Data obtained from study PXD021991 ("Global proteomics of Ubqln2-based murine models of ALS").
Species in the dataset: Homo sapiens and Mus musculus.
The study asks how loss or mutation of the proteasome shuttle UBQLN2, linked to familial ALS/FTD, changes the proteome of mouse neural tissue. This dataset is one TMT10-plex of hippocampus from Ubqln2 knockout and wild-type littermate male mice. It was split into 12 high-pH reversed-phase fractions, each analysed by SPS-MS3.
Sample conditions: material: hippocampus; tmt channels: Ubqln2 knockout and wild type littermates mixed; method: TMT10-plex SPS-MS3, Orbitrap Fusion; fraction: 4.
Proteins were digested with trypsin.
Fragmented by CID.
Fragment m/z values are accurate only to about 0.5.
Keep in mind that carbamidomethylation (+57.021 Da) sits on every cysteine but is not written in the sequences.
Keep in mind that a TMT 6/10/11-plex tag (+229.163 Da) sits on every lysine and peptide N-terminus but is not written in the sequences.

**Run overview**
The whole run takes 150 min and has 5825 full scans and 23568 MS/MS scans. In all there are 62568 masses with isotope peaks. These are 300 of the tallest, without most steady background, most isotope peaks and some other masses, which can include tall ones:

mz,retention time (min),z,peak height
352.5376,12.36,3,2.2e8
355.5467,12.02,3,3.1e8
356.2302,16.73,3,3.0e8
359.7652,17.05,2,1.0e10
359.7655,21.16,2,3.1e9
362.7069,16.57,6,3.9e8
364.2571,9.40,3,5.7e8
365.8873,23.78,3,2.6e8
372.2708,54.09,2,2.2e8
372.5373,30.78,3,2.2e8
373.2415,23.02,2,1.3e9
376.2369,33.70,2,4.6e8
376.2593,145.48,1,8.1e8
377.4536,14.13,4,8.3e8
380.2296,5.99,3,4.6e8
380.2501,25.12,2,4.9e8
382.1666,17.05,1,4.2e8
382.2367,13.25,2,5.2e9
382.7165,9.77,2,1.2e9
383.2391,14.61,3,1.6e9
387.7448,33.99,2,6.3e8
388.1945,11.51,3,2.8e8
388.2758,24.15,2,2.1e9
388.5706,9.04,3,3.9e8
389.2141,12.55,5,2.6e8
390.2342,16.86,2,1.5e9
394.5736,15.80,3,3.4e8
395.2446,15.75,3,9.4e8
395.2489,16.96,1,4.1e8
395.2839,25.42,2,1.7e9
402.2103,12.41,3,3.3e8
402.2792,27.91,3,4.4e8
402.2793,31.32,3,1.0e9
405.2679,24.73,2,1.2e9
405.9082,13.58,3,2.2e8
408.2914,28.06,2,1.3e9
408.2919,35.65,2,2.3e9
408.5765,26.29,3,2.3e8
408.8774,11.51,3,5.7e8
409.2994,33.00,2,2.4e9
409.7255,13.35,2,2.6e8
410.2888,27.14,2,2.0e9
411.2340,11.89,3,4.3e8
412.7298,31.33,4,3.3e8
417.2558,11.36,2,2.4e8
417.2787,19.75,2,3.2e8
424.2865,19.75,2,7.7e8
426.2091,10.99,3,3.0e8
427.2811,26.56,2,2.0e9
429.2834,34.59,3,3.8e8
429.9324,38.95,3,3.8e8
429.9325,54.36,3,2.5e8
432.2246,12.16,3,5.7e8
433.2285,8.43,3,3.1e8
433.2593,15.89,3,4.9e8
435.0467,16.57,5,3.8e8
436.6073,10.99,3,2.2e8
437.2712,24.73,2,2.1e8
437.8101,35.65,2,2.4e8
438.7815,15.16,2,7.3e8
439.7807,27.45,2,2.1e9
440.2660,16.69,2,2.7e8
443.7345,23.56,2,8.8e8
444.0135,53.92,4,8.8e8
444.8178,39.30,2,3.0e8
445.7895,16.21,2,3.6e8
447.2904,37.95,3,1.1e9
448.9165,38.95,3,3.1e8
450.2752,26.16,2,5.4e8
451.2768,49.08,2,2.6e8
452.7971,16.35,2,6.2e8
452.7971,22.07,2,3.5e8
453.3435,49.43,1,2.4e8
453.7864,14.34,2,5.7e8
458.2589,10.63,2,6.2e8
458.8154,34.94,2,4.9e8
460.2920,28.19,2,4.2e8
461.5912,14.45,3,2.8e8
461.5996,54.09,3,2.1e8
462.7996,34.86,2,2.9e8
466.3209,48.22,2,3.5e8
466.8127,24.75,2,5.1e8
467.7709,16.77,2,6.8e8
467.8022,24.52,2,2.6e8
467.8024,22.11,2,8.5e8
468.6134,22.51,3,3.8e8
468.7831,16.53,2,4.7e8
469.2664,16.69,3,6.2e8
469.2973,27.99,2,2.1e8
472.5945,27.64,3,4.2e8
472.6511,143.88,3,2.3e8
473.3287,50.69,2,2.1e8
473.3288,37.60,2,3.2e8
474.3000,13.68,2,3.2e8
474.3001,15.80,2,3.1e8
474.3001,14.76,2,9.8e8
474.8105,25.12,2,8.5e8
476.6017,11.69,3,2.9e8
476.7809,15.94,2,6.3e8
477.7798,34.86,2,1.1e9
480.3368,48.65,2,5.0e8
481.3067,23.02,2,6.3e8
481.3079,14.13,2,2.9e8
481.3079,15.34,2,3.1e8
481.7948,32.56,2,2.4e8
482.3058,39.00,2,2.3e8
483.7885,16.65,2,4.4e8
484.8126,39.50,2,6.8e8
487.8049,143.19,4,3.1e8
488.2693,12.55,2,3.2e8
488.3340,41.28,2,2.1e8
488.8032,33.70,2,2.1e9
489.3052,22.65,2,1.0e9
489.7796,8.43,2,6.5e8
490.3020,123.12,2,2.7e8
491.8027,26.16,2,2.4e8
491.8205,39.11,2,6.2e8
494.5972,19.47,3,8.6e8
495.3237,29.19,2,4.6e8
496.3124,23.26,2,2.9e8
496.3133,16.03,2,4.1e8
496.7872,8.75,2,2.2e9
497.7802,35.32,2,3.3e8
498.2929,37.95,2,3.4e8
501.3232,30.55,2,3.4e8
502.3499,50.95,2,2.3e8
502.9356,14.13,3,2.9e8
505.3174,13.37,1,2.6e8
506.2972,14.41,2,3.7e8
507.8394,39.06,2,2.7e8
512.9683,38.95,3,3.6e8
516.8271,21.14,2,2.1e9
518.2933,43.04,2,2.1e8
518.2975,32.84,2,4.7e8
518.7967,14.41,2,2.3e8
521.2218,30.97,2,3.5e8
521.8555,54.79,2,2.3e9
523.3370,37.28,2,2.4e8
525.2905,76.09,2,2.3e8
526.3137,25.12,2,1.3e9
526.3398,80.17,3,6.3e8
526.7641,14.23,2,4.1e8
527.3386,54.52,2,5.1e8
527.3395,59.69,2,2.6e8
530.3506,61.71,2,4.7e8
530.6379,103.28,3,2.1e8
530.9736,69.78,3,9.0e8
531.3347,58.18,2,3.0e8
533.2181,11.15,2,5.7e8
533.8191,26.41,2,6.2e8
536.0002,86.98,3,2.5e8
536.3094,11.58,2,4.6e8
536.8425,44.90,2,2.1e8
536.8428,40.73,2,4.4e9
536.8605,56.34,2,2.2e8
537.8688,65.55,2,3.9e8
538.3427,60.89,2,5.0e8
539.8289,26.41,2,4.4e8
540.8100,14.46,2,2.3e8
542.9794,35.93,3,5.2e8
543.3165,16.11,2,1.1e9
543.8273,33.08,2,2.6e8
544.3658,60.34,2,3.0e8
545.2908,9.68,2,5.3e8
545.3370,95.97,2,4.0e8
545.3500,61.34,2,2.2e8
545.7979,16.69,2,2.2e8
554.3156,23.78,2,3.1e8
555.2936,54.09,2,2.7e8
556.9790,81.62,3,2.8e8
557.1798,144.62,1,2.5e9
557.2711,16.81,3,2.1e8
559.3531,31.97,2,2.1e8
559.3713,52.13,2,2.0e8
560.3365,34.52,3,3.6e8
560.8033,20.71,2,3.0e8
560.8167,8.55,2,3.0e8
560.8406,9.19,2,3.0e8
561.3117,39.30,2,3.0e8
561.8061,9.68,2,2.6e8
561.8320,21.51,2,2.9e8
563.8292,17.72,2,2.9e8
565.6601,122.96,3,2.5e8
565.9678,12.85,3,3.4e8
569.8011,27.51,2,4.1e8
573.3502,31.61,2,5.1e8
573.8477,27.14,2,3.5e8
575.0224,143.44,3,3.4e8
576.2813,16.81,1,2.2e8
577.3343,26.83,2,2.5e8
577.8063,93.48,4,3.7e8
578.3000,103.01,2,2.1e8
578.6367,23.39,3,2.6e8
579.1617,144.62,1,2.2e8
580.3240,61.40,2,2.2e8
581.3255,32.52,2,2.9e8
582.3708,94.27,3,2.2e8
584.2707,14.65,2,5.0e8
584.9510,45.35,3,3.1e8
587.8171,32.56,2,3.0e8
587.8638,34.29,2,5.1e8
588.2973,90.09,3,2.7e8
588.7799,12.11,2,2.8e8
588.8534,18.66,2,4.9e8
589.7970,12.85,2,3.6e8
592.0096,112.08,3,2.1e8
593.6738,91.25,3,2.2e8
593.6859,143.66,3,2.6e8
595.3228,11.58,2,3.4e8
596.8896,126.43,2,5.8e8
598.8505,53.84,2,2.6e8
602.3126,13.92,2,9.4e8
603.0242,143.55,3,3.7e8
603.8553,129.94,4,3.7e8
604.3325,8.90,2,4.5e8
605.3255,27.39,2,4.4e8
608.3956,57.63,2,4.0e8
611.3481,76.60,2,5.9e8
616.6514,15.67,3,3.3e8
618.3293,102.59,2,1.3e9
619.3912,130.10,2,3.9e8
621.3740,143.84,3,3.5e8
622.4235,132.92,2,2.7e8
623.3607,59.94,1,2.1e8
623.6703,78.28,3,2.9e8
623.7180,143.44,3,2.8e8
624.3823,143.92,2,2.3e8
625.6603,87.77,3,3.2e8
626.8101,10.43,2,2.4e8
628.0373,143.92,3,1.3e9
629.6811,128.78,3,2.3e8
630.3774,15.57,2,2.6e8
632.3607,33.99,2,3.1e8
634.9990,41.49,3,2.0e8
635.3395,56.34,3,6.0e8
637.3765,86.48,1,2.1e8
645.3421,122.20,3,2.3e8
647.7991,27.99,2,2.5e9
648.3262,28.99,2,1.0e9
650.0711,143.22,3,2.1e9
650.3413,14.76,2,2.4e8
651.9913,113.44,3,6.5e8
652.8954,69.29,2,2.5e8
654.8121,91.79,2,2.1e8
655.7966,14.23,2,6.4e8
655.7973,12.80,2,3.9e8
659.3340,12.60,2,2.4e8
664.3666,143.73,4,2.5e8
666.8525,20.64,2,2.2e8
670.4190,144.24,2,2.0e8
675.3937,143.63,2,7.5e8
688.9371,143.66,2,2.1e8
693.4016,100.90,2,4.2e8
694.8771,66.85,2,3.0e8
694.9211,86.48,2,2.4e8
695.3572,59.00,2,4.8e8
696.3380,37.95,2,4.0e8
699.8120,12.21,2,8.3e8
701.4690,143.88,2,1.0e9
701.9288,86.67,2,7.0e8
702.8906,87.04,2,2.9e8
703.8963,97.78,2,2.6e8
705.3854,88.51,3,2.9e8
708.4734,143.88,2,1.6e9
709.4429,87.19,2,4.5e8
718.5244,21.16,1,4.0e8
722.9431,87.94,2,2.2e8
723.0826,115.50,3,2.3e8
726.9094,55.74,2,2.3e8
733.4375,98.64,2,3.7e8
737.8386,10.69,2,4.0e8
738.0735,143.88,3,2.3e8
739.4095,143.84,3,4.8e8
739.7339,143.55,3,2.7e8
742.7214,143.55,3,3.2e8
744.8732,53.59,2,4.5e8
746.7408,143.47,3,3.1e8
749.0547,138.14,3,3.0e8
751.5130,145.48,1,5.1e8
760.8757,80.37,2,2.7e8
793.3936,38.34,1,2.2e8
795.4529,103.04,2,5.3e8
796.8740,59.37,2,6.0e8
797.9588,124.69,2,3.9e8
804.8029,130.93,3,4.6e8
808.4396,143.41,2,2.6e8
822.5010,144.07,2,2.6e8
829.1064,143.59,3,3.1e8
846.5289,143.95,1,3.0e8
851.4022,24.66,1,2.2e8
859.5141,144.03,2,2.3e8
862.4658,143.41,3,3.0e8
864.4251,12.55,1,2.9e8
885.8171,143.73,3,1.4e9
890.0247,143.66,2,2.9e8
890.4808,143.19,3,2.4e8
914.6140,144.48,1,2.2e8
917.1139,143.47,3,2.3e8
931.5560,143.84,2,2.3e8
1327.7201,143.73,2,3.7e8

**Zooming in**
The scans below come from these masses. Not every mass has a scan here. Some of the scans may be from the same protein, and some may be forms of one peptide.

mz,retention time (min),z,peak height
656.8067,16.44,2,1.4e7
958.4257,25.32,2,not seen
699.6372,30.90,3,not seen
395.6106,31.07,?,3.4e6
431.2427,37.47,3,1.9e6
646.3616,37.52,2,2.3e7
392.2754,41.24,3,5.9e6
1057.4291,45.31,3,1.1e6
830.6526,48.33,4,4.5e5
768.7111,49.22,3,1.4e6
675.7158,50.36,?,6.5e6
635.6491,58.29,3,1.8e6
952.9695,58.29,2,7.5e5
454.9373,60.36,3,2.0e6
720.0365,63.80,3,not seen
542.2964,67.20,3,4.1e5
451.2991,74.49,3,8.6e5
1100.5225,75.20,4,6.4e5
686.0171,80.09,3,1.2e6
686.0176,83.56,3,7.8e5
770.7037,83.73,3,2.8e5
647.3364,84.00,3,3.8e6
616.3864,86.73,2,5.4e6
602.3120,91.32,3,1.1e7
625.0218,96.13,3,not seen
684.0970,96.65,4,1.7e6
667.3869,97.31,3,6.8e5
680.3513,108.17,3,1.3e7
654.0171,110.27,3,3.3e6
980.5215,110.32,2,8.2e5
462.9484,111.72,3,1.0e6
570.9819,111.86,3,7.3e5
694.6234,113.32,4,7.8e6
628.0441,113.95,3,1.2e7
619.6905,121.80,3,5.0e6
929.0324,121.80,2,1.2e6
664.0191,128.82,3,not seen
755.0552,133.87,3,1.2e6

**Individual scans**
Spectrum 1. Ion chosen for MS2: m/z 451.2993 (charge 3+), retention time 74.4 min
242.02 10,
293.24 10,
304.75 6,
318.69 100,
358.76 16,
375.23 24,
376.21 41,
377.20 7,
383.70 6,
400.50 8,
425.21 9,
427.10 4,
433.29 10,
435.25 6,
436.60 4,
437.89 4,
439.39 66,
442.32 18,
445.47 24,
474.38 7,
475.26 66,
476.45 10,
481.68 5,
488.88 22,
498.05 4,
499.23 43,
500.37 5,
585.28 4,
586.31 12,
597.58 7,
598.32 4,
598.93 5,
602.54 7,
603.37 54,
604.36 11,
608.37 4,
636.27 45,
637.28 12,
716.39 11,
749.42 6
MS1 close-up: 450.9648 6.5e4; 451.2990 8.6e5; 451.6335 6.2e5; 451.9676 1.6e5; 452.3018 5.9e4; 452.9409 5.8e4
Candidate: AVVHIQVK
Reliability: 99%
From: Calsyntenin-2 (Clstn2, Q9ER65)
Ion assignments: 318.69 b4++, 358.76 y4++, 375.23 b5++, 376.21 y1+, 377.20 y1+ 13C, 439.39 b6++, 445.47 parent-H2O+++, 475.26 y2+, 476.45 y2+ 13C, 488.88 b7++, 499.23 b3+, 500.37 b3+ 13C, 585.28 y3-H2O+, 586.31 y3-NH3+, 603.37 y3+, 604.36 y3+ 13C, 636.27 b4+, 637.28 b4+ 13C, 716.39 y4+, 749.42 b5+

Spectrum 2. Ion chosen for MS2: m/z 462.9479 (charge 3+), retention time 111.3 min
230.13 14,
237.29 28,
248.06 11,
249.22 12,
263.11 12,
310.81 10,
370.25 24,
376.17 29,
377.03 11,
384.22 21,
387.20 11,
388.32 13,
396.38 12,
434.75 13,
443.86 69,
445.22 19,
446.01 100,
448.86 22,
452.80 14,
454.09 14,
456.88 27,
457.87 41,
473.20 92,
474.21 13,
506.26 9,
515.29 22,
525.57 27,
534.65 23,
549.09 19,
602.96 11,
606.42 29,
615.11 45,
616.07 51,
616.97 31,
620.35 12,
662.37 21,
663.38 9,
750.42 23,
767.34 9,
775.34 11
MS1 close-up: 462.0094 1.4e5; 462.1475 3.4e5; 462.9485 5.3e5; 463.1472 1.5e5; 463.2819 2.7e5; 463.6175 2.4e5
Candidate: RFSFFPK
Reliability: 95%
From: Spectrin beta chain (Sptb, Q3UGX2)
Ion assignments: 237.29 y2++, 310.81 b3++ or y3++, 376.17 y1+, 384.22 y4++ or b4++, 448.86 b5-H2O++, 457.87 b5++, 473.20 y2+, 474.21 y2+ 13C, 506.26 b6++, 515.29 b2-H2O+, 620.35 y3+ or b3+, 767.34 b4+ or y4+

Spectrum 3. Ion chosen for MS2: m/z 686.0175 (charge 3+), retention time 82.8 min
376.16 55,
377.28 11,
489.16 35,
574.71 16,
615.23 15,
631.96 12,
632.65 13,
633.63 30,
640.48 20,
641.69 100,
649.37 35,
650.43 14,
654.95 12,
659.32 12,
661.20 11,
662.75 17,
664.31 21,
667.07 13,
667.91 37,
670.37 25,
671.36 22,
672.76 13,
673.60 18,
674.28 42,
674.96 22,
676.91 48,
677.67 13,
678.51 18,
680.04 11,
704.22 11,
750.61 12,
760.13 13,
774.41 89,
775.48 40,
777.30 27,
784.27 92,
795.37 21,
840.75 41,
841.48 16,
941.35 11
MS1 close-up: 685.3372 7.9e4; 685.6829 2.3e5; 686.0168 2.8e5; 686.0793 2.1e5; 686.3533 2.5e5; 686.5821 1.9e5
Candidate: TVNTEPEM(ox)MQCLK selected as M+1
Reliability: 55%
Other possibilities: TVNTEPEMM(ox)QCLK selected as M+1 (prob. 25%); anything else (prob. 20%)
From: Kinesin-like protein KIF21A (Kif21a, Q9QXL2), if the peptide is right
Ion assignments, taking the likeliest candidate: 376.16 y1+, 377.28 y1+ 13C, 489.16 y2+, 641.69 y8++, 649.37 y3+, 650.43 y3+ 13C, 704.22 b10++, 774.41 b5+, 775.48 b5+ 13C, 777.30 y4+, 784.27 b11++, 840.75 b12++

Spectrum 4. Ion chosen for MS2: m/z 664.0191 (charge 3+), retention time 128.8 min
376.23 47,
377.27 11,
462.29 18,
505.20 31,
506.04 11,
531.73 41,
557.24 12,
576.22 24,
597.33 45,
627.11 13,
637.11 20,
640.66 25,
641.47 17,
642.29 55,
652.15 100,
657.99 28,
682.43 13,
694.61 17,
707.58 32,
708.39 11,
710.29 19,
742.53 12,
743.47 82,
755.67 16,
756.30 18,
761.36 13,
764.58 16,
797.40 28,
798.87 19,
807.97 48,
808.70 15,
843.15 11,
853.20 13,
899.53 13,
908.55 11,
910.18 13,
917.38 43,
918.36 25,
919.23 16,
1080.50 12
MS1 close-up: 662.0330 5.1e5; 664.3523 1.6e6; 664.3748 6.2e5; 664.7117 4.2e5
Candidate: ITDTGLSYLSTM(ox)SSLR
Reliability: 90%
From: F-box/LRR-repeat protein 16 (Fbxl16, A2RT62)
Ion assignments: 462.29 y4+, 531.73 b8-H2O++, 597.33 b9++, 642.29 b4-H2O+, 682.43 b11-H2O++, 710.29 y6+, 797.40 y7+, 808.70 b13++, 843.15 b14-H2O++, 899.53 b7-H2O+ or b15-H2O++, 908.55 b15++, 917.38 b7+, 918.36 b7+ 13C, 1080.50 b8+

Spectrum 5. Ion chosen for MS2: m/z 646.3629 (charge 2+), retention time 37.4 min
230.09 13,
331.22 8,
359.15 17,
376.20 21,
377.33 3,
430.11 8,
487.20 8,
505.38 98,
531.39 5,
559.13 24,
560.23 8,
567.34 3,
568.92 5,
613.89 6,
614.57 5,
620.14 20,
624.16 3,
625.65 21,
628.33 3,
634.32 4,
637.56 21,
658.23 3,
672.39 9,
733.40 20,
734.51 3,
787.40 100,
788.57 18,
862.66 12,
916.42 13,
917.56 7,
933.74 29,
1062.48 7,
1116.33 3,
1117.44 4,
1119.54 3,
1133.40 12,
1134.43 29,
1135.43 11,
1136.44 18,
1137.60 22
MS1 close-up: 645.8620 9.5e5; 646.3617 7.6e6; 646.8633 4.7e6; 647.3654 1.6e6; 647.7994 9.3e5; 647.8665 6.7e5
Candidate: EAELDEK
Reliability: 99%
From: Isoform 7 of Ankyrin-2 (Ank2, Q8C8R3-7)
Ion assignments: 331.22 a1+, 359.15 b1+, 376.20 y1+, 377.33 y1+ 13C, 430.11 b2+, 487.20 y2-H2O+, 505.38 y2+, 531.39 a3+, 559.13 b3+, 560.23 b3+ 13C, 620.14 y3+, 637.56 parent-H2O++, 672.39 b4+, 733.40 y4+, 734.51 y4+ 13C, 787.40 b5+, 788.57 b5+ 13C, 862.66 y5+, 916.42 b6+, 917.56 b6+ 13C

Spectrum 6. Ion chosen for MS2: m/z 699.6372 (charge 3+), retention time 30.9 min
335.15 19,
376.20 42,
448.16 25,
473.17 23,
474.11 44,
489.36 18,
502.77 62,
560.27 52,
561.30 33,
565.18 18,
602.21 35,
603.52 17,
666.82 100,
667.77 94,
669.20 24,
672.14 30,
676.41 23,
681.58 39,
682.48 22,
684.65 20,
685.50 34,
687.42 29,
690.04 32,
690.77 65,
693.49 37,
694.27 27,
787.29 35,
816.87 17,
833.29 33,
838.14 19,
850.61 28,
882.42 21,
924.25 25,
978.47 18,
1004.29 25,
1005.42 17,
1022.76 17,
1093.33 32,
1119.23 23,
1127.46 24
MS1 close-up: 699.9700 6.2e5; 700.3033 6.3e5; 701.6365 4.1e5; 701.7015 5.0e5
Candidate: QDETFQDGCDSHLCR
Reliability: 99%
From: von Willebrand factor (Vwf, Q8CIZ8)
Ion assignments: 335.15 y2+, 448.16 y3+, 473.17 b2+, 474.11 y7++, 502.77 y8++, 560.27 y9++, 602.21 b3+, 672.14 y5+, 693.49 parent-H2O+++, 787.29 y6+, 833.29 b5-NH3+, 978.47 b6+, 1004.29 y8+, 1005.42 y8+ 13C, 1093.33 b7+, 1119.23 y9+

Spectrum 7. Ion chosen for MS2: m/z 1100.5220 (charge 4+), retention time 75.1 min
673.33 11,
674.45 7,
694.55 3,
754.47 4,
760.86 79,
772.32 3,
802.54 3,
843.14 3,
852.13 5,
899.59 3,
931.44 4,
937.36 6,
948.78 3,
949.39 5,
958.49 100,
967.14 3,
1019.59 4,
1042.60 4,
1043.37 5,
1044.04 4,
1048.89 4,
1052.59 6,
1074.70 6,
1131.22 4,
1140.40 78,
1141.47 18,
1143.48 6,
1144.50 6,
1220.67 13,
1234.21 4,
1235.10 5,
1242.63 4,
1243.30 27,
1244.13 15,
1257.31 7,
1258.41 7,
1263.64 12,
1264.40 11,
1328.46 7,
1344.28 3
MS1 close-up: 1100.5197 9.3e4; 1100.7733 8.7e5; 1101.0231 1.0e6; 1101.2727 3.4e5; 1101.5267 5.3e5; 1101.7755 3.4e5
Candidate: QGEEPEGATESTGNQESCPPGIPDTGSASRPDTPGTAQK
Reliability: 90%
From: Protein phosphatase 1 regulatory subunit 1A (Ppp1r1a, Q9ERT9)
Ion assignments: 673.33 b4+, 760.86 y21+++, 931.44 y7+, 1140.40 y21++, 1143.48 y9+, 1243.30 b22++ or y35+++, 1263.64 y23++

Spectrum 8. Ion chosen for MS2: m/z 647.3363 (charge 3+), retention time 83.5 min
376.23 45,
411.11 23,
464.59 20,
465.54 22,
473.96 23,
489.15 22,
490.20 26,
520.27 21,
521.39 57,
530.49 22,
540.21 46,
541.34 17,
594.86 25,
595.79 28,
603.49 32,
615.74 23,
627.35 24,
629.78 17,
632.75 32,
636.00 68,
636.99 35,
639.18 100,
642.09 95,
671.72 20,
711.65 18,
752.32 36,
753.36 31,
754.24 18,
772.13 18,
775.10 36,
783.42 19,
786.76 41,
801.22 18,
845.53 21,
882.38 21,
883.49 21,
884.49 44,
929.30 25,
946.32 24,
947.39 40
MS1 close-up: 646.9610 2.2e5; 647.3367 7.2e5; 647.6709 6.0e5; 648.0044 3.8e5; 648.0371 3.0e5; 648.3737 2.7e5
Candidate: QGEDDATLEVIEVHR
Reliability: 90%
From: 5-hydroxytryptamine receptor 1A (Htr1a, Q64264)
Ion assignments: 411.11 y3+, 464.59 b7-H2O++, 473.96 b7++, 521.39 b8-H2O++, 530.49 b8++, 540.21 y4+, 541.34 y4+ 13C, 594.86 b9++, 752.32 y6+, 946.32 b7+

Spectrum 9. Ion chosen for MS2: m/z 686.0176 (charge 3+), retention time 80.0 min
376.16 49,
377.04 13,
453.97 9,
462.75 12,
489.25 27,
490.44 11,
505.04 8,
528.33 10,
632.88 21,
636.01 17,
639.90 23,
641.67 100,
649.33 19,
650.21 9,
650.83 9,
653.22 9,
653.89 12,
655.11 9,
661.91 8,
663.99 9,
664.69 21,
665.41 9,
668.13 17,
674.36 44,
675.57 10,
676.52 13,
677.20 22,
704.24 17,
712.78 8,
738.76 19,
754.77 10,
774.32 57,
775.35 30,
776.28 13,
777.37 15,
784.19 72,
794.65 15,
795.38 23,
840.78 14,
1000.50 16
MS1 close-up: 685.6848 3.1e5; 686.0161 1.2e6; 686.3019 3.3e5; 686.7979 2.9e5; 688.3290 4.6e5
Candidate: TVNTEPEMM(ox)QCLK selected as M+1
Reliability: 90%
Other possibilities: TVNTEPEM(ox)MQCLK selected as M+1 (prob. 10%)
From: Kinesin-like protein KIF21A (Kif21a, Q9QXL2)
Ion assignments, taking the likeliest candidate: 376.16 y1+, 377.04 y1+ 13C, 462.75 y5++, 489.25 y2+, 490.44 y2+ 13C, 528.33 y6++, 639.90 b9++, 641.67 y8++, 649.33 y3+, 650.21 y3+ 13C, 704.24 b10++, 774.32 b5+, 775.35 b5+ 13C, 777.37 y4+, 784.19 b11++, 840.78 b12++, 1000.50 b7+

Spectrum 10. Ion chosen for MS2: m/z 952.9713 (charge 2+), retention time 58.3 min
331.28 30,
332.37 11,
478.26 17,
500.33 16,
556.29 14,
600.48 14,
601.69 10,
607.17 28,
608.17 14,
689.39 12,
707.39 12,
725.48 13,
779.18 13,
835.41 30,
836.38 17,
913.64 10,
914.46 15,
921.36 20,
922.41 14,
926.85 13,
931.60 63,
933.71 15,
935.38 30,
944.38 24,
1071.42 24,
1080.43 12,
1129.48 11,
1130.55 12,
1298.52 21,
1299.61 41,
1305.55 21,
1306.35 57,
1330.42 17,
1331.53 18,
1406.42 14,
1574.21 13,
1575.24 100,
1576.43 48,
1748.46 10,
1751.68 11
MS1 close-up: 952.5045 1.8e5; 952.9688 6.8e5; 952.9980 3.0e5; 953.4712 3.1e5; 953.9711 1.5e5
Candidate: TPATPEEDLDETTTR
Reliability: 90%
From: Janus kinase and microtubule-interacting protein 1 (Jakmip1, Q8BVL9)
Ion assignments: 331.28 b1+, 478.26 y4+, 600.48 b4+, 607.17 y5+, 608.17 y5+ 13C, 835.41 y7+, 836.38 y7+ 13C, 1298.52 b10+, 1305.55 y11+, 1406.42 y12+

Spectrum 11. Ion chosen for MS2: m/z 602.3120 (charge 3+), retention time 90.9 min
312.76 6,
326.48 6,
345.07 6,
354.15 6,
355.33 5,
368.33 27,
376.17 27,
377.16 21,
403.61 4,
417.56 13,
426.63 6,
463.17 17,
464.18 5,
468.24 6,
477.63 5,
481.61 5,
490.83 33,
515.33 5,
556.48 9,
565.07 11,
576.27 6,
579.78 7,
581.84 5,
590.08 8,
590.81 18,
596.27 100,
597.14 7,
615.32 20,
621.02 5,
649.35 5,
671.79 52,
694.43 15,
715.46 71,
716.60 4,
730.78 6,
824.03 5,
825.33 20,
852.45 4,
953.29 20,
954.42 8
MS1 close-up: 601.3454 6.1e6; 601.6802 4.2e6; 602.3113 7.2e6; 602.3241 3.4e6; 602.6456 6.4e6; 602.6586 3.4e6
Candidate: DLGHTVQMEGYLGR
Reliability: 99%
From: Spectrin beta chain (Sptb, Q3UGX2)
Ion assignments: 368.33 b5-H2O++, 426.63 b6++, 490.83 b7++, 515.33 b3+, 556.48 b8++, 565.07 y5+, 596.27 parent-H2O+++, 621.02 b9++, 649.35 b10++, 694.43 y6+, 825.33 y7+, 852.45 b6+, 953.29 y8+, 954.42 y8+ 13C

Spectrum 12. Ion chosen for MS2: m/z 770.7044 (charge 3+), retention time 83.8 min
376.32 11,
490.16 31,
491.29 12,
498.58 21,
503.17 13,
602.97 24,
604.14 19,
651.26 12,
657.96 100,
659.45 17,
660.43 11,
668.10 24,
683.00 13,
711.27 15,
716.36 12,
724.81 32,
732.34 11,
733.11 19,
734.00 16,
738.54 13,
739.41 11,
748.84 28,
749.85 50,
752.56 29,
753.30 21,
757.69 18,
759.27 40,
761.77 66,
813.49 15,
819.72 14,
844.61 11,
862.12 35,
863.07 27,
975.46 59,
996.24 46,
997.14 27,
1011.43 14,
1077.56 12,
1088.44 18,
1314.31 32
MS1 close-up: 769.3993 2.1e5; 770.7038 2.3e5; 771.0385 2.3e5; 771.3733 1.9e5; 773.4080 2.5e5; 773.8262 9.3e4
Candidate: NSGYDTEPEIIEETNVDR
Reliability: 90%
From: RIKEN cDNA D430041D05 gene (D430041D05Rik, A0A2R8VKG2)
Ion assignments: 503.17 y4+, 651.26 b4+, 657.96 y11++, 668.10 b10++, 724.81 b11++, 733.11 y6+, 862.12 y7+, 975.46 y8+, 996.24 b7+, 997.14 b7+ 13C, 1011.43 b16++, 1088.44 y9+, 1314.31 y11+

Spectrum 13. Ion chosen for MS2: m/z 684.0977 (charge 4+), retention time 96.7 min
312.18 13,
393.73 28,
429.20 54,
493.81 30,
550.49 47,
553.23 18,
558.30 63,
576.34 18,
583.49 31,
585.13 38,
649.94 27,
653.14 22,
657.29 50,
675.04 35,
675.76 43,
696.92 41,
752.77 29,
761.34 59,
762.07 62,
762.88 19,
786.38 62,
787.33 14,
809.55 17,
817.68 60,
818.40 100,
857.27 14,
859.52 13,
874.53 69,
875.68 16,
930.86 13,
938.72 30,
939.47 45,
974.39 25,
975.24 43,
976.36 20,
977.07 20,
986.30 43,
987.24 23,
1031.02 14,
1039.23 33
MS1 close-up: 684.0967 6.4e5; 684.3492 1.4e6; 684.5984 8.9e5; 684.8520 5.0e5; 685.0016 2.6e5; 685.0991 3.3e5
Candidate: AQEVEAELLESHQEETQQLHR
Reliability: 99%
From: Golgin subfamily A member 4 (Golga4, Q91VW5)
Ion assignments: 312.18 y2+, 393.73 b5++, 429.20 b2+, 553.23 y4+, 558.30 b3+, 583.49 y14+++, 649.94 y16+++, 653.14 y10++, 657.29 b4+, 696.92 y11++, 752.77 y12-NH3++ or y12-H2O++, 761.34 y12++, 786.38 b5+, 787.33 b5+ 13C, 817.68 y13++, 857.27 b6+, 874.53 y14++, 938.72 y15++, 974.39 y16++, 986.30 b7+, 987.24 b7+ 13C, 1039.23 y17++

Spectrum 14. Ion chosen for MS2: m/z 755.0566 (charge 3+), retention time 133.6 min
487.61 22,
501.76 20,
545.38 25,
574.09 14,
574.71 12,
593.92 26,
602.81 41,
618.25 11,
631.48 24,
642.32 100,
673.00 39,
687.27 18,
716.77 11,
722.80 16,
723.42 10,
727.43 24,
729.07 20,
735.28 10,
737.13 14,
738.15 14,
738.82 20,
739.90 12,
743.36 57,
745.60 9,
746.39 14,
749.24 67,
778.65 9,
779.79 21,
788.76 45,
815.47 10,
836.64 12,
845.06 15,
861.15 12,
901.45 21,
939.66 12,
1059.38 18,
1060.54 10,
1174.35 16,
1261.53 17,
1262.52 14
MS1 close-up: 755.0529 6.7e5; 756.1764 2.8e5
Candidate: QFICSHSDGTLTIWNVR
Reliability: 99%
From: Syntaxin-binding protein 5 (Stxbp5, Q8K400)
Ion assignments: 501.76 y8++ or b6++, 545.38 b7++, 574.09 y4+, 593.92 b8-H2O++, 602.81 b8++, 618.25 b3+, 631.48 y11++ or b9++, 673.00 b10-H2O++, 687.27 y5+, 743.36 y13++, 749.24 parent-H2O+++, 779.79 b12-H2O++, 788.76 b12++, 901.45 y7+, 1059.38 y9+, 1060.54 y9+ 13C, 1174.35 y10+, 1261.53 y11+ or b9+

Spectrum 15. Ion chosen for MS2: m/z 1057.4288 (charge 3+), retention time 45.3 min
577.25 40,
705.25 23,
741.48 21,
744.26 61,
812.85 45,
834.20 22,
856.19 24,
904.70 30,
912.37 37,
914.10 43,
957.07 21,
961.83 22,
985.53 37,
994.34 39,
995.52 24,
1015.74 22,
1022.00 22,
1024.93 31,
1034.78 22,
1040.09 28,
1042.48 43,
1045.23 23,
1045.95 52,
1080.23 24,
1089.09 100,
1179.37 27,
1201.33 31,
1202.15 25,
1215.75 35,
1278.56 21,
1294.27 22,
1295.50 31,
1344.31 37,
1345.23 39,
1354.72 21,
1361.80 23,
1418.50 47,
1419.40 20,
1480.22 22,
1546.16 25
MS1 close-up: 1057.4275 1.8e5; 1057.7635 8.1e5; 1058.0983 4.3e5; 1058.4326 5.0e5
Candidate: AGPCEPAECGSGGSGSGEDNACEQELCR
Reliability: 99%
From: Agrin (Agrn, A2ASQ1)
Ion assignments: 577.25 y4+, 705.25 y5+, 744.26 b5+, 812.85 y14++, 834.20 y6+, 856.19 y15++, 912.37 b7+, 957.07 y18++, 985.53 y19++, 994.34 y7+, 995.52 y7+ 13C, 1089.09 b21++, 1179.37 y9+, 1201.33 b9+, 1202.15 b9+ 13C, 1278.56 y24++, 1361.80 b25++, 1418.50 b26++

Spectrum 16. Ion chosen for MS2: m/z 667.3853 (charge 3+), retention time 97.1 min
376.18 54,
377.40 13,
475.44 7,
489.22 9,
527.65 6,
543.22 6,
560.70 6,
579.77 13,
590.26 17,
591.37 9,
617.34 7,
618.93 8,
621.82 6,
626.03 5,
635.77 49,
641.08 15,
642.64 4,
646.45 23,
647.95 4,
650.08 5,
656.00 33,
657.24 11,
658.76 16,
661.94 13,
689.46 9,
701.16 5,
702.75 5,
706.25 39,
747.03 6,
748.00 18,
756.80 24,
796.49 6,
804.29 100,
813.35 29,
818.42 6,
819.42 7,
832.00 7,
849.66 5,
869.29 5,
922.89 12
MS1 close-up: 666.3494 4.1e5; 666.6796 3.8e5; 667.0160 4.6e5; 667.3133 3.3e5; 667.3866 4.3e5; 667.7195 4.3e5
Candidate: TLQEPGAGAQEVTLK
Reliability: 90%
From: Family with sequence similarity 171, member A1 (Fam171a1, A2ATK9)
Ion assignments: 376.18 y1+, 489.22 y2+, 527.65 b9++, 590.26 y3+, 591.37 y3+ 13C, 656.00 b11++, 689.46 y4+, 701.16 b4+, 706.25 b12++, 756.80 b13++, 813.35 b14++, 818.42 y5+

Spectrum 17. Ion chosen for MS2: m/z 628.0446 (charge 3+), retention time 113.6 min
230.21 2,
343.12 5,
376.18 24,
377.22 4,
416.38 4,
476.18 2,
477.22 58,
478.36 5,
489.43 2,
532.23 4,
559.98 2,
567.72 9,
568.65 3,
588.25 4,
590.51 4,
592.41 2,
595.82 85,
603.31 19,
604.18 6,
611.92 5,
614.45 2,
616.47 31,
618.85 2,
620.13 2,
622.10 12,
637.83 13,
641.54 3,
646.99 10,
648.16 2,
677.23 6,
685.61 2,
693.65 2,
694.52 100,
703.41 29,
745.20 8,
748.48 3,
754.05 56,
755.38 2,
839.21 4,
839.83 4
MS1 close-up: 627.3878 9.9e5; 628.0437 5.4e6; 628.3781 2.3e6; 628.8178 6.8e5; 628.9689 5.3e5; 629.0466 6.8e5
Candidate: LPGQPNGLGAASITK
Reliability: 99%
From: F-box/LRR-repeat protein 16 (Fbxl16, A2RT62)
Ion assignments: 343.12 b1+, 376.18 y1+, 377.22 y1+ 13C, 477.22 y2+, 478.36 y2+ 13C, 532.23 b9++, 567.72 b10++, 590.51 y3+, 603.31 b11++, 622.10 parent-H2O+++, 637.83 b12-H2O++, 646.99 b12++, 677.23 y4+, 693.65 y12++, 694.52 b13-H2O++, 703.41 b13++, 748.48 y5+, 754.05 b14++

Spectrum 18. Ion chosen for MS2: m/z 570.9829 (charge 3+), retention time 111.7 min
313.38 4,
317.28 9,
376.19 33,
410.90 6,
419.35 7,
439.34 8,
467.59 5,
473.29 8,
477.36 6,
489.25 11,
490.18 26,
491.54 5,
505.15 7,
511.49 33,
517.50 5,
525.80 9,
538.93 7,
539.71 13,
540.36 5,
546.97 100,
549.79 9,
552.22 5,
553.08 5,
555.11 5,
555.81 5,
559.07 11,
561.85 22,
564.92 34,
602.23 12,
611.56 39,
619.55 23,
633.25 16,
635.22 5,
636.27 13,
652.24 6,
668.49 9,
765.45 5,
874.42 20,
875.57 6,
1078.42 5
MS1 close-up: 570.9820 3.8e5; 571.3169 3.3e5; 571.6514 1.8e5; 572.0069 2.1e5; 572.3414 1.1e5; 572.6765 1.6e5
Candidate: DISSLEFAENK
Reliability: 99%
From: Unconventional myosin-IXa (Myo9a, Q8C170)
Ion assignments: 317.28 a1+, 376.19 y1+, 419.35 y5++, 473.29 y2-NH3+, 490.18 y2+, 511.49 b7++, 540.36 y7++, 546.97 b8++, 564.92 parent-H2O+++, 602.23 y3-NH3+ or b9-H2O++, 611.56 b9++, 619.55 y3+, 668.49 b10++, 874.42 b6+, 875.57 b6+ 13C

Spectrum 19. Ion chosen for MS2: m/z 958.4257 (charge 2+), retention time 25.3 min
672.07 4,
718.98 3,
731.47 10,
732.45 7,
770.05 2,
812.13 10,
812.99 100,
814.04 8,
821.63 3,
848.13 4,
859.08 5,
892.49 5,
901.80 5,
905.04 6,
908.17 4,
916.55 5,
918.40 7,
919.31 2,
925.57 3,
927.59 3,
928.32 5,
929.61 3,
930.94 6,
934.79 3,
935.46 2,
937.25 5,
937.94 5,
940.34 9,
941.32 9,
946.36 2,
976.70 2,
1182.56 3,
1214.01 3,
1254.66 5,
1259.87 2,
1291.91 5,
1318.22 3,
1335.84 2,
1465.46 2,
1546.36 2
Candidate: unidentified

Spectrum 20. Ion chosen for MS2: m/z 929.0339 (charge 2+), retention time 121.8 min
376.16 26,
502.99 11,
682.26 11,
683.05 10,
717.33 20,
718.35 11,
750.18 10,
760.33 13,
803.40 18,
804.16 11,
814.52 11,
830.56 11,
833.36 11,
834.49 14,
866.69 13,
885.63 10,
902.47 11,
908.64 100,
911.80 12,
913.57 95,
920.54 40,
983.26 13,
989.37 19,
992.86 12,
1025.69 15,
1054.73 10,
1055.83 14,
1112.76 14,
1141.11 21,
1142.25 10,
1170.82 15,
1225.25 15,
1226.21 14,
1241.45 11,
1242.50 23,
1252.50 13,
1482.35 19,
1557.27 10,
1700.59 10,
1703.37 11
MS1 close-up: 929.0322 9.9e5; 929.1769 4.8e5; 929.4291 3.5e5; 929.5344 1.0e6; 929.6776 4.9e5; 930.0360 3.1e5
Candidate: ATTLGSYTVQMVK
Reliability: 90%
From: RIKEN cDNA D430041D05 gene (D430041D05Rik, A0A2R8VKG2)
Ion assignments: 376.16 y1+, 717.33 y4-NH3+, 718.35 y4-NH3+ 13C, 760.33 b6+, 833.36 y5+, 1241.45 y9+

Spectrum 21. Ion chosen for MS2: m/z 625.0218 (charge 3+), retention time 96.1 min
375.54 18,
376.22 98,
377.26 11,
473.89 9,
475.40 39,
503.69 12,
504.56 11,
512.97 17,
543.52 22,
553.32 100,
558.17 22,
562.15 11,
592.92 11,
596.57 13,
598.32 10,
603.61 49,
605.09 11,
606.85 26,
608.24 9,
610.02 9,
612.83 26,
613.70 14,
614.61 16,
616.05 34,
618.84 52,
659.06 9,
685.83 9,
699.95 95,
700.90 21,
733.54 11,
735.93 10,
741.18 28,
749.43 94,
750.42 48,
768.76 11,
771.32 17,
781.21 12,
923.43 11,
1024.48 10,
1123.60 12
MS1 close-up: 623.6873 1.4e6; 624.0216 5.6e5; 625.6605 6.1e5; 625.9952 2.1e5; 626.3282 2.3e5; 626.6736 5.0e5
Candidate: ATTLGSYTVQM(ox)VK
Reliability: 99%
From: RIKEN cDNA D430041D05 gene (D430041D05Rik, A0A2R8VKG2)
Ion assignments: 376.22 y1+, 377.26 y1+ 13C, 475.40 y2+, 512.97 b8++, 553.32 b9-H2O++, 562.15 b9++, 598.32 b4-H2O+, 685.83 y10++, 699.95 b11++, 749.43 b12++, 923.43 b7+, 1024.48 b8+, 1123.60 b9+

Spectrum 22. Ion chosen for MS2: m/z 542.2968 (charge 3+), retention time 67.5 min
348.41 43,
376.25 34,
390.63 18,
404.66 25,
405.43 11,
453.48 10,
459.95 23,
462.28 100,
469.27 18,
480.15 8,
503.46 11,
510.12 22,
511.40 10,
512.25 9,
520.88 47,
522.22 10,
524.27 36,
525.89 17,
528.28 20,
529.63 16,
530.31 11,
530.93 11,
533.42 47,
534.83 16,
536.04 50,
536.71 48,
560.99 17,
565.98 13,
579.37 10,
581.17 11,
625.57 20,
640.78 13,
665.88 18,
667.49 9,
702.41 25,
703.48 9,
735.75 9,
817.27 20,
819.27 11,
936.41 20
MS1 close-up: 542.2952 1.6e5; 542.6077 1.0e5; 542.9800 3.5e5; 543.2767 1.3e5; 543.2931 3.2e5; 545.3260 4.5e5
Candidate: DVHNLDYYK
Reliability: 98%
From: Fibroblast growth factor receptor 3 (Fgfr3, Q61851)
Ion assignments: 348.41 b4++, 376.25 y1+, 404.66 b5++, 462.28 b6++, 534.83 b7-H2O++, 536.71 parent-H2O+++, 581.17 b3+, 625.57 b8++, 640.78 y8++, 702.41 y3+, 703.48 y3+ 13C, 817.27 y4+

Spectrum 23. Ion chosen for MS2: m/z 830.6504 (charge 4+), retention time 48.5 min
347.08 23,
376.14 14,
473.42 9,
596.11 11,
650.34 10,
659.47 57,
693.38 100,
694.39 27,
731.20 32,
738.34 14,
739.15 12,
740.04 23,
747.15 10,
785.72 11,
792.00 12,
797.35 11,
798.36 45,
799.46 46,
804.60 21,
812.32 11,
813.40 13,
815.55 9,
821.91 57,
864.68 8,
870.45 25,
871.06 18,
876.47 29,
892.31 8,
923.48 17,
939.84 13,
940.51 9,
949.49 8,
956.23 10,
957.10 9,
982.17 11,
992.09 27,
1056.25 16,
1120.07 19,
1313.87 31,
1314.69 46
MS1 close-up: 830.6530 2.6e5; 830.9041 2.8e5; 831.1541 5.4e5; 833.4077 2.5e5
Candidate: EGDAEPPPHSAPPASNQAQQN(deam)GSEPGYK
Reliability: 80%
Other possibilities: anything else (prob. 20%)
From: NAC-alpha domain-containing protein 1 (Nacad, Q5SWP3), if the peptide is right
Ion assignments: 347.08 y4++, 376.14 y1+, 596.11 y3+, 659.47 b11++, 693.38 y4+, 694.39 y4+ 13C, 731.20 b5+, 792.00 b14++, 799.46 y21+++, 949.49 y7-NH3+, 956.23 b17++, 992.09 b18++, 1056.25 b19++, 1120.07 b20++, 1313.87 b24++

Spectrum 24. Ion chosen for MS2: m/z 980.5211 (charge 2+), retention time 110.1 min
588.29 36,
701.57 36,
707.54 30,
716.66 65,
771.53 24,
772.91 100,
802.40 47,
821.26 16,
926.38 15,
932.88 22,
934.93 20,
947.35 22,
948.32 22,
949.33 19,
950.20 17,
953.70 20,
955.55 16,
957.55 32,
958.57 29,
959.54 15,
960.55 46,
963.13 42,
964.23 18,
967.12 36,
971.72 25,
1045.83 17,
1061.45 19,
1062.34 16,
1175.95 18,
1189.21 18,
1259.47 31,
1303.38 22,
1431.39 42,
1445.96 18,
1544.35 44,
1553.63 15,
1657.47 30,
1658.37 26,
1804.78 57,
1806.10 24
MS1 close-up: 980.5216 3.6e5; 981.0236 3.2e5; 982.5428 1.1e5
Candidate: QTEITSATQNQLLFH
Reliability: 99%
From: Kinesin-like protein KIF21A (Kif21a, Q9QXL2)
Ion assignments: 588.29 b3+, 701.57 b4+, 771.53 y6+, 802.40 b5+, 960.55 b7+, 971.72 parent-H2O++, 1061.45 b8+, 1062.34 b8+ 13C, 1259.47 y11+, 1303.38 b10+, 1431.39 b11+, 1804.78 b14+

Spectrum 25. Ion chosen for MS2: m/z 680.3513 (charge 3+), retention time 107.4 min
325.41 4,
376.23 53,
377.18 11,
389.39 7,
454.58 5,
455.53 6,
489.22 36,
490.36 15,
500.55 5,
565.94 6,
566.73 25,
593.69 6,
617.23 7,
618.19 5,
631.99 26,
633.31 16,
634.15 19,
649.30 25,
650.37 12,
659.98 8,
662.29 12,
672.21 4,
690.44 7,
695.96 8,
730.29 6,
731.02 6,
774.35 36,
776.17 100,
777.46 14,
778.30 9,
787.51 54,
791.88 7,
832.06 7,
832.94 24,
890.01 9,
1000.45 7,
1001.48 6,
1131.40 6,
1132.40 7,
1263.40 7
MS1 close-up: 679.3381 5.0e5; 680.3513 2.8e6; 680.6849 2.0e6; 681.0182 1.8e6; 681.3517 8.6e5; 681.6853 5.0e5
Candidate: TVNTEPEMMQCLK
Reliability: 99%
From: Kinesin-like protein KIF21A (Kif21a, Q9QXL2)
Ion assignments: 376.23 y1+, 377.18 y1+ 13C, 389.39 y4++, 489.22 y2+, 490.36 y2+ 13C, 566.73 b8++, 631.99 b9++, 633.31 y8++, 649.30 y3+, 650.37 y3+ 13C, 695.96 b10++, 774.35 b5+, 776.17 b11++, 777.46 y4+, 1000.45 b7+, 1001.48 b7+ 13C, 1131.40 b8+

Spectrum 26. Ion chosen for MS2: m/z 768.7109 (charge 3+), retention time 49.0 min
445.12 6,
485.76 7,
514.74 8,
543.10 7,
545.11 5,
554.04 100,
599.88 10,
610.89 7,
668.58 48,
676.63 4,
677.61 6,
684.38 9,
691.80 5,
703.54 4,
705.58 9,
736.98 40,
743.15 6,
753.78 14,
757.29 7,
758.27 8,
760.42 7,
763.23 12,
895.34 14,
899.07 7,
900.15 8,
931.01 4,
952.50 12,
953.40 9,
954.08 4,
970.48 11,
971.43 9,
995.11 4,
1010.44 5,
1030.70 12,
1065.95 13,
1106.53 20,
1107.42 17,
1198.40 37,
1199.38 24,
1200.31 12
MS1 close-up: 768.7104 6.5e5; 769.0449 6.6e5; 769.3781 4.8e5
Candidate: DPQDDVAGGNPGGPNPAAQAAR
Reliability: 90%
From: COUP transcription factor 1 (Nr2f1, Q60632)
Ion assignments: 445.12 y4+, 554.04 y12++, 599.88 b10++, 610.89 y13++, 684.38 y7+, 703.54 y16++, 705.58 b13++, 753.78 b14++, 895.34 y9+ or b17++, 952.50 y10+, 970.48 b7+, 971.43 b7+ 13C, 1010.44 b8-NH3+, 1065.95 b21++, 1106.53 y12+, 1107.42 y12+ 13C, 1198.40 b10+, 1199.38 b10+ 13C

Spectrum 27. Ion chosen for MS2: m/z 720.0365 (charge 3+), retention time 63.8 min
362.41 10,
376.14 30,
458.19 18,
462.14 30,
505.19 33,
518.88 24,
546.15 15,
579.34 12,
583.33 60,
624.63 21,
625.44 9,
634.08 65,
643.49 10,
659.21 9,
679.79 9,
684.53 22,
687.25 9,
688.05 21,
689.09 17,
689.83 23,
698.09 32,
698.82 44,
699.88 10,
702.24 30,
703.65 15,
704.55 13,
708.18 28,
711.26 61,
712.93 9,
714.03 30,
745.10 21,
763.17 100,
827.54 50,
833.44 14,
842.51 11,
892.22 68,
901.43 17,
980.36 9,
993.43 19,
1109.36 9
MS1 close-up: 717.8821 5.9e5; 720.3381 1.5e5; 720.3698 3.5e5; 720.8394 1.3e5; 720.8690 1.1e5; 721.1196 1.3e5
Candidate: LN(deam)QHAELETEEEEK
Reliability: 90%
From: G protein-activated inward rectifier potassium channel 2 (Kcnj6, P48542)
Ion assignments: 362.41 b4++, 376.14 y1+, 458.19 b2+, 462.14 b6++, 505.19 y2+, 518.88 b7++, 583.33 b8++, 634.08 y3+ or b9++, 698.82 b10++, 714.03 parent-H2O+++, 763.17 y4+, 827.54 b12++, 892.22 y5+, 993.43 y6+

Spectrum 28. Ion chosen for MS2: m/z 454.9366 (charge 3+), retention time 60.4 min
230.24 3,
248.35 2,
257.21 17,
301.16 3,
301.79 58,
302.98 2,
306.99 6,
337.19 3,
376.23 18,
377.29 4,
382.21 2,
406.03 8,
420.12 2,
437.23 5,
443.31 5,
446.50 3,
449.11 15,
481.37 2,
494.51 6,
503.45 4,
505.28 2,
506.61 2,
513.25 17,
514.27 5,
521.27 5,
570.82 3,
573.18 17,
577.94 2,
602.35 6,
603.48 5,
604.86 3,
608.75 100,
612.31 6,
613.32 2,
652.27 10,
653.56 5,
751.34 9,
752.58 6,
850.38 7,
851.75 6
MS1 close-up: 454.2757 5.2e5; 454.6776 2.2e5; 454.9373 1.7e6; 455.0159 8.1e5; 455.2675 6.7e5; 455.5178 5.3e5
Candidate: YQMVVHK
Reliability: 95%
From: Arginyl-tRNA--protein transferase 1 (Ate1, Q9Z2A5)
Ion assignments: 257.21 y2++, 376.23 y1+, 377.29 y1+ 13C, 449.11 parent-H2O+++, 513.25 y2+, 514.27 y2+ 13C, 521.27 b2+, 612.31 y3+, 613.32 y3+ 13C, 652.27 b3+, 751.34 b4+, 850.38 b5+

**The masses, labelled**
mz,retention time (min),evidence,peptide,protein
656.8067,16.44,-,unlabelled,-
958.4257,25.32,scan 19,unlabelled,-
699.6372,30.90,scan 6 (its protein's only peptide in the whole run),QDETFQDGCDSHLCR,Vwf (rests on one peptide)
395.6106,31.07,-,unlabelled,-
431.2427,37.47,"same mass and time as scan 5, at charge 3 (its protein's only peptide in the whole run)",EAELDEK,Ank2 (rests on one peptide)
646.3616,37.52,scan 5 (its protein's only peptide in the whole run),EAELDEK,Ank2 (rests on one peptide)
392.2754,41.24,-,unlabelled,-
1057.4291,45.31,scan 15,AGPCEPAECGSGGSGSGEDNACEQELCR,Agrn
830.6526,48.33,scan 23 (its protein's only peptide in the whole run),EGDAEPPPHSAPPASNQAQQN(deam)GSEPGYK (uncertain),"Nacad, if the peptide is right (rests on one peptide)"
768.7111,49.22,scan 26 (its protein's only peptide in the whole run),DPQDDVAGGNPGGPNPAAQAAR,Nr2f1 (rests on one peptide)
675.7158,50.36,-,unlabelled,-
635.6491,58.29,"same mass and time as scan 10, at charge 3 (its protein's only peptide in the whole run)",TPATPEEDLDETTTR,Jakmip1 (rests on one peptide)
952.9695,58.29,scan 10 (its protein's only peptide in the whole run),TPATPEEDLDETTTR,Jakmip1 (rests on one peptide)
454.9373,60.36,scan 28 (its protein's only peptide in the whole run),YQMVVHK,Ate1 (rests on one peptide)
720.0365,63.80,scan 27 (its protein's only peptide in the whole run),LN(deam)QHAELETEEEEK,Kcnj6 (rests on one peptide)
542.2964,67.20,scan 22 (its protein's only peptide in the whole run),DVHNLDYYK,Fgfr3 (rests on one peptide)
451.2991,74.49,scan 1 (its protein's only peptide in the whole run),AVVHIQVK,Clstn2 (rests on one peptide)
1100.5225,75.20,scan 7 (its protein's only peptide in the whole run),QGEEPEGATESTGNQESCPPGIPDTGSASRPDTPGTAQK,Ppp1r1a (rests on one peptide)
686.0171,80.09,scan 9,TVNTEPEMM(ox)QCLK selected as M+1 (site uncertain),Kif21a
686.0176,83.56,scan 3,TVNTEPEM(ox)MQCLK selected as M+1 (uncertain),"Kif21a, if the peptide is right"
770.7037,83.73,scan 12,NSGYDTEPEIIEETNVDR,RIKEN cDNA D430041D05 gene (A0A2R8VKG2)
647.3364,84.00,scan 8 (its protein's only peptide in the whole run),QGEDDATLEVIEVHR,Htr1a (rests on one peptide)
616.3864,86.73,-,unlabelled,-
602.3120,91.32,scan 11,DLGHTVQMEGYLGR,Sptb
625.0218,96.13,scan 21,ATTLGSYTVQM(ox)VK,RIKEN cDNA D430041D05 gene (A0A2R8VKG2)
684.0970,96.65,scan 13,AQEVEAELLESHQEETQQLHR,Golga4
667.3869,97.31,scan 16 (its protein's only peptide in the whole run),TLQEPGAGAQEVTLK,Fam171a1 (rests on one peptide)
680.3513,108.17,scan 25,TVNTEPEMMQCLK,Kif21a
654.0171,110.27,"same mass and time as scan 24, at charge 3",QTEITSATQNQLLFH,Kif21a
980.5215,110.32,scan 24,QTEITSATQNQLLFH,Kif21a
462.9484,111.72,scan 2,RFSFFPK,Sptb
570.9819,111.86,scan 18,DISSLEFAENK,Myo9a
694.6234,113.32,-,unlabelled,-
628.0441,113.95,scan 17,LPGQPNGLGAASITK,Fbxl16
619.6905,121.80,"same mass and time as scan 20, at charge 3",ATTLGSYTVQMVK,RIKEN cDNA D430041D05 gene (A0A2R8VKG2)
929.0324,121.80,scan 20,ATTLGSYTVQMVK,RIKEN cDNA D430041D05 gene (A0A2R8VKG2)
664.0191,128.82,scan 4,ITDTGLSYLSTM(ox)SSLR,Fbxl16
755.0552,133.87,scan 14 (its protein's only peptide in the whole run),QFICSHSDGTLTIWNVR,Stxbp5 (rests on one peptide)

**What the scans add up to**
- Scans 2 and 11: 2 peptides of Spectrin beta chain (Sptb, Q3UGX2). These scans cover residues 2175-2188 and 2321-2327 of its 2329 residues.
- Scans 4 and 17: 2 peptides of F-box/LRR-repeat protein 16 (Fbxl16, A2RT62). These scans cover residues 23-37 and 385-400 of its 479 residues.
- Scans 9, 24 and 25: 2 peptides of Kinesin-like protein KIF21A (Kif21a, Q9QXL2). These scans cover residues 194-206 and 1073-1087 of its 1672 residues. Scan 3 may belong here too.
- Scans 12, 20 and 21: 2 peptides of RIKEN cDNA D430041D05 gene (D430041D05Rik, A0A2R8VKG2). These scans cover residues 1355-1367 and 1752-1769 of its 2099 residues.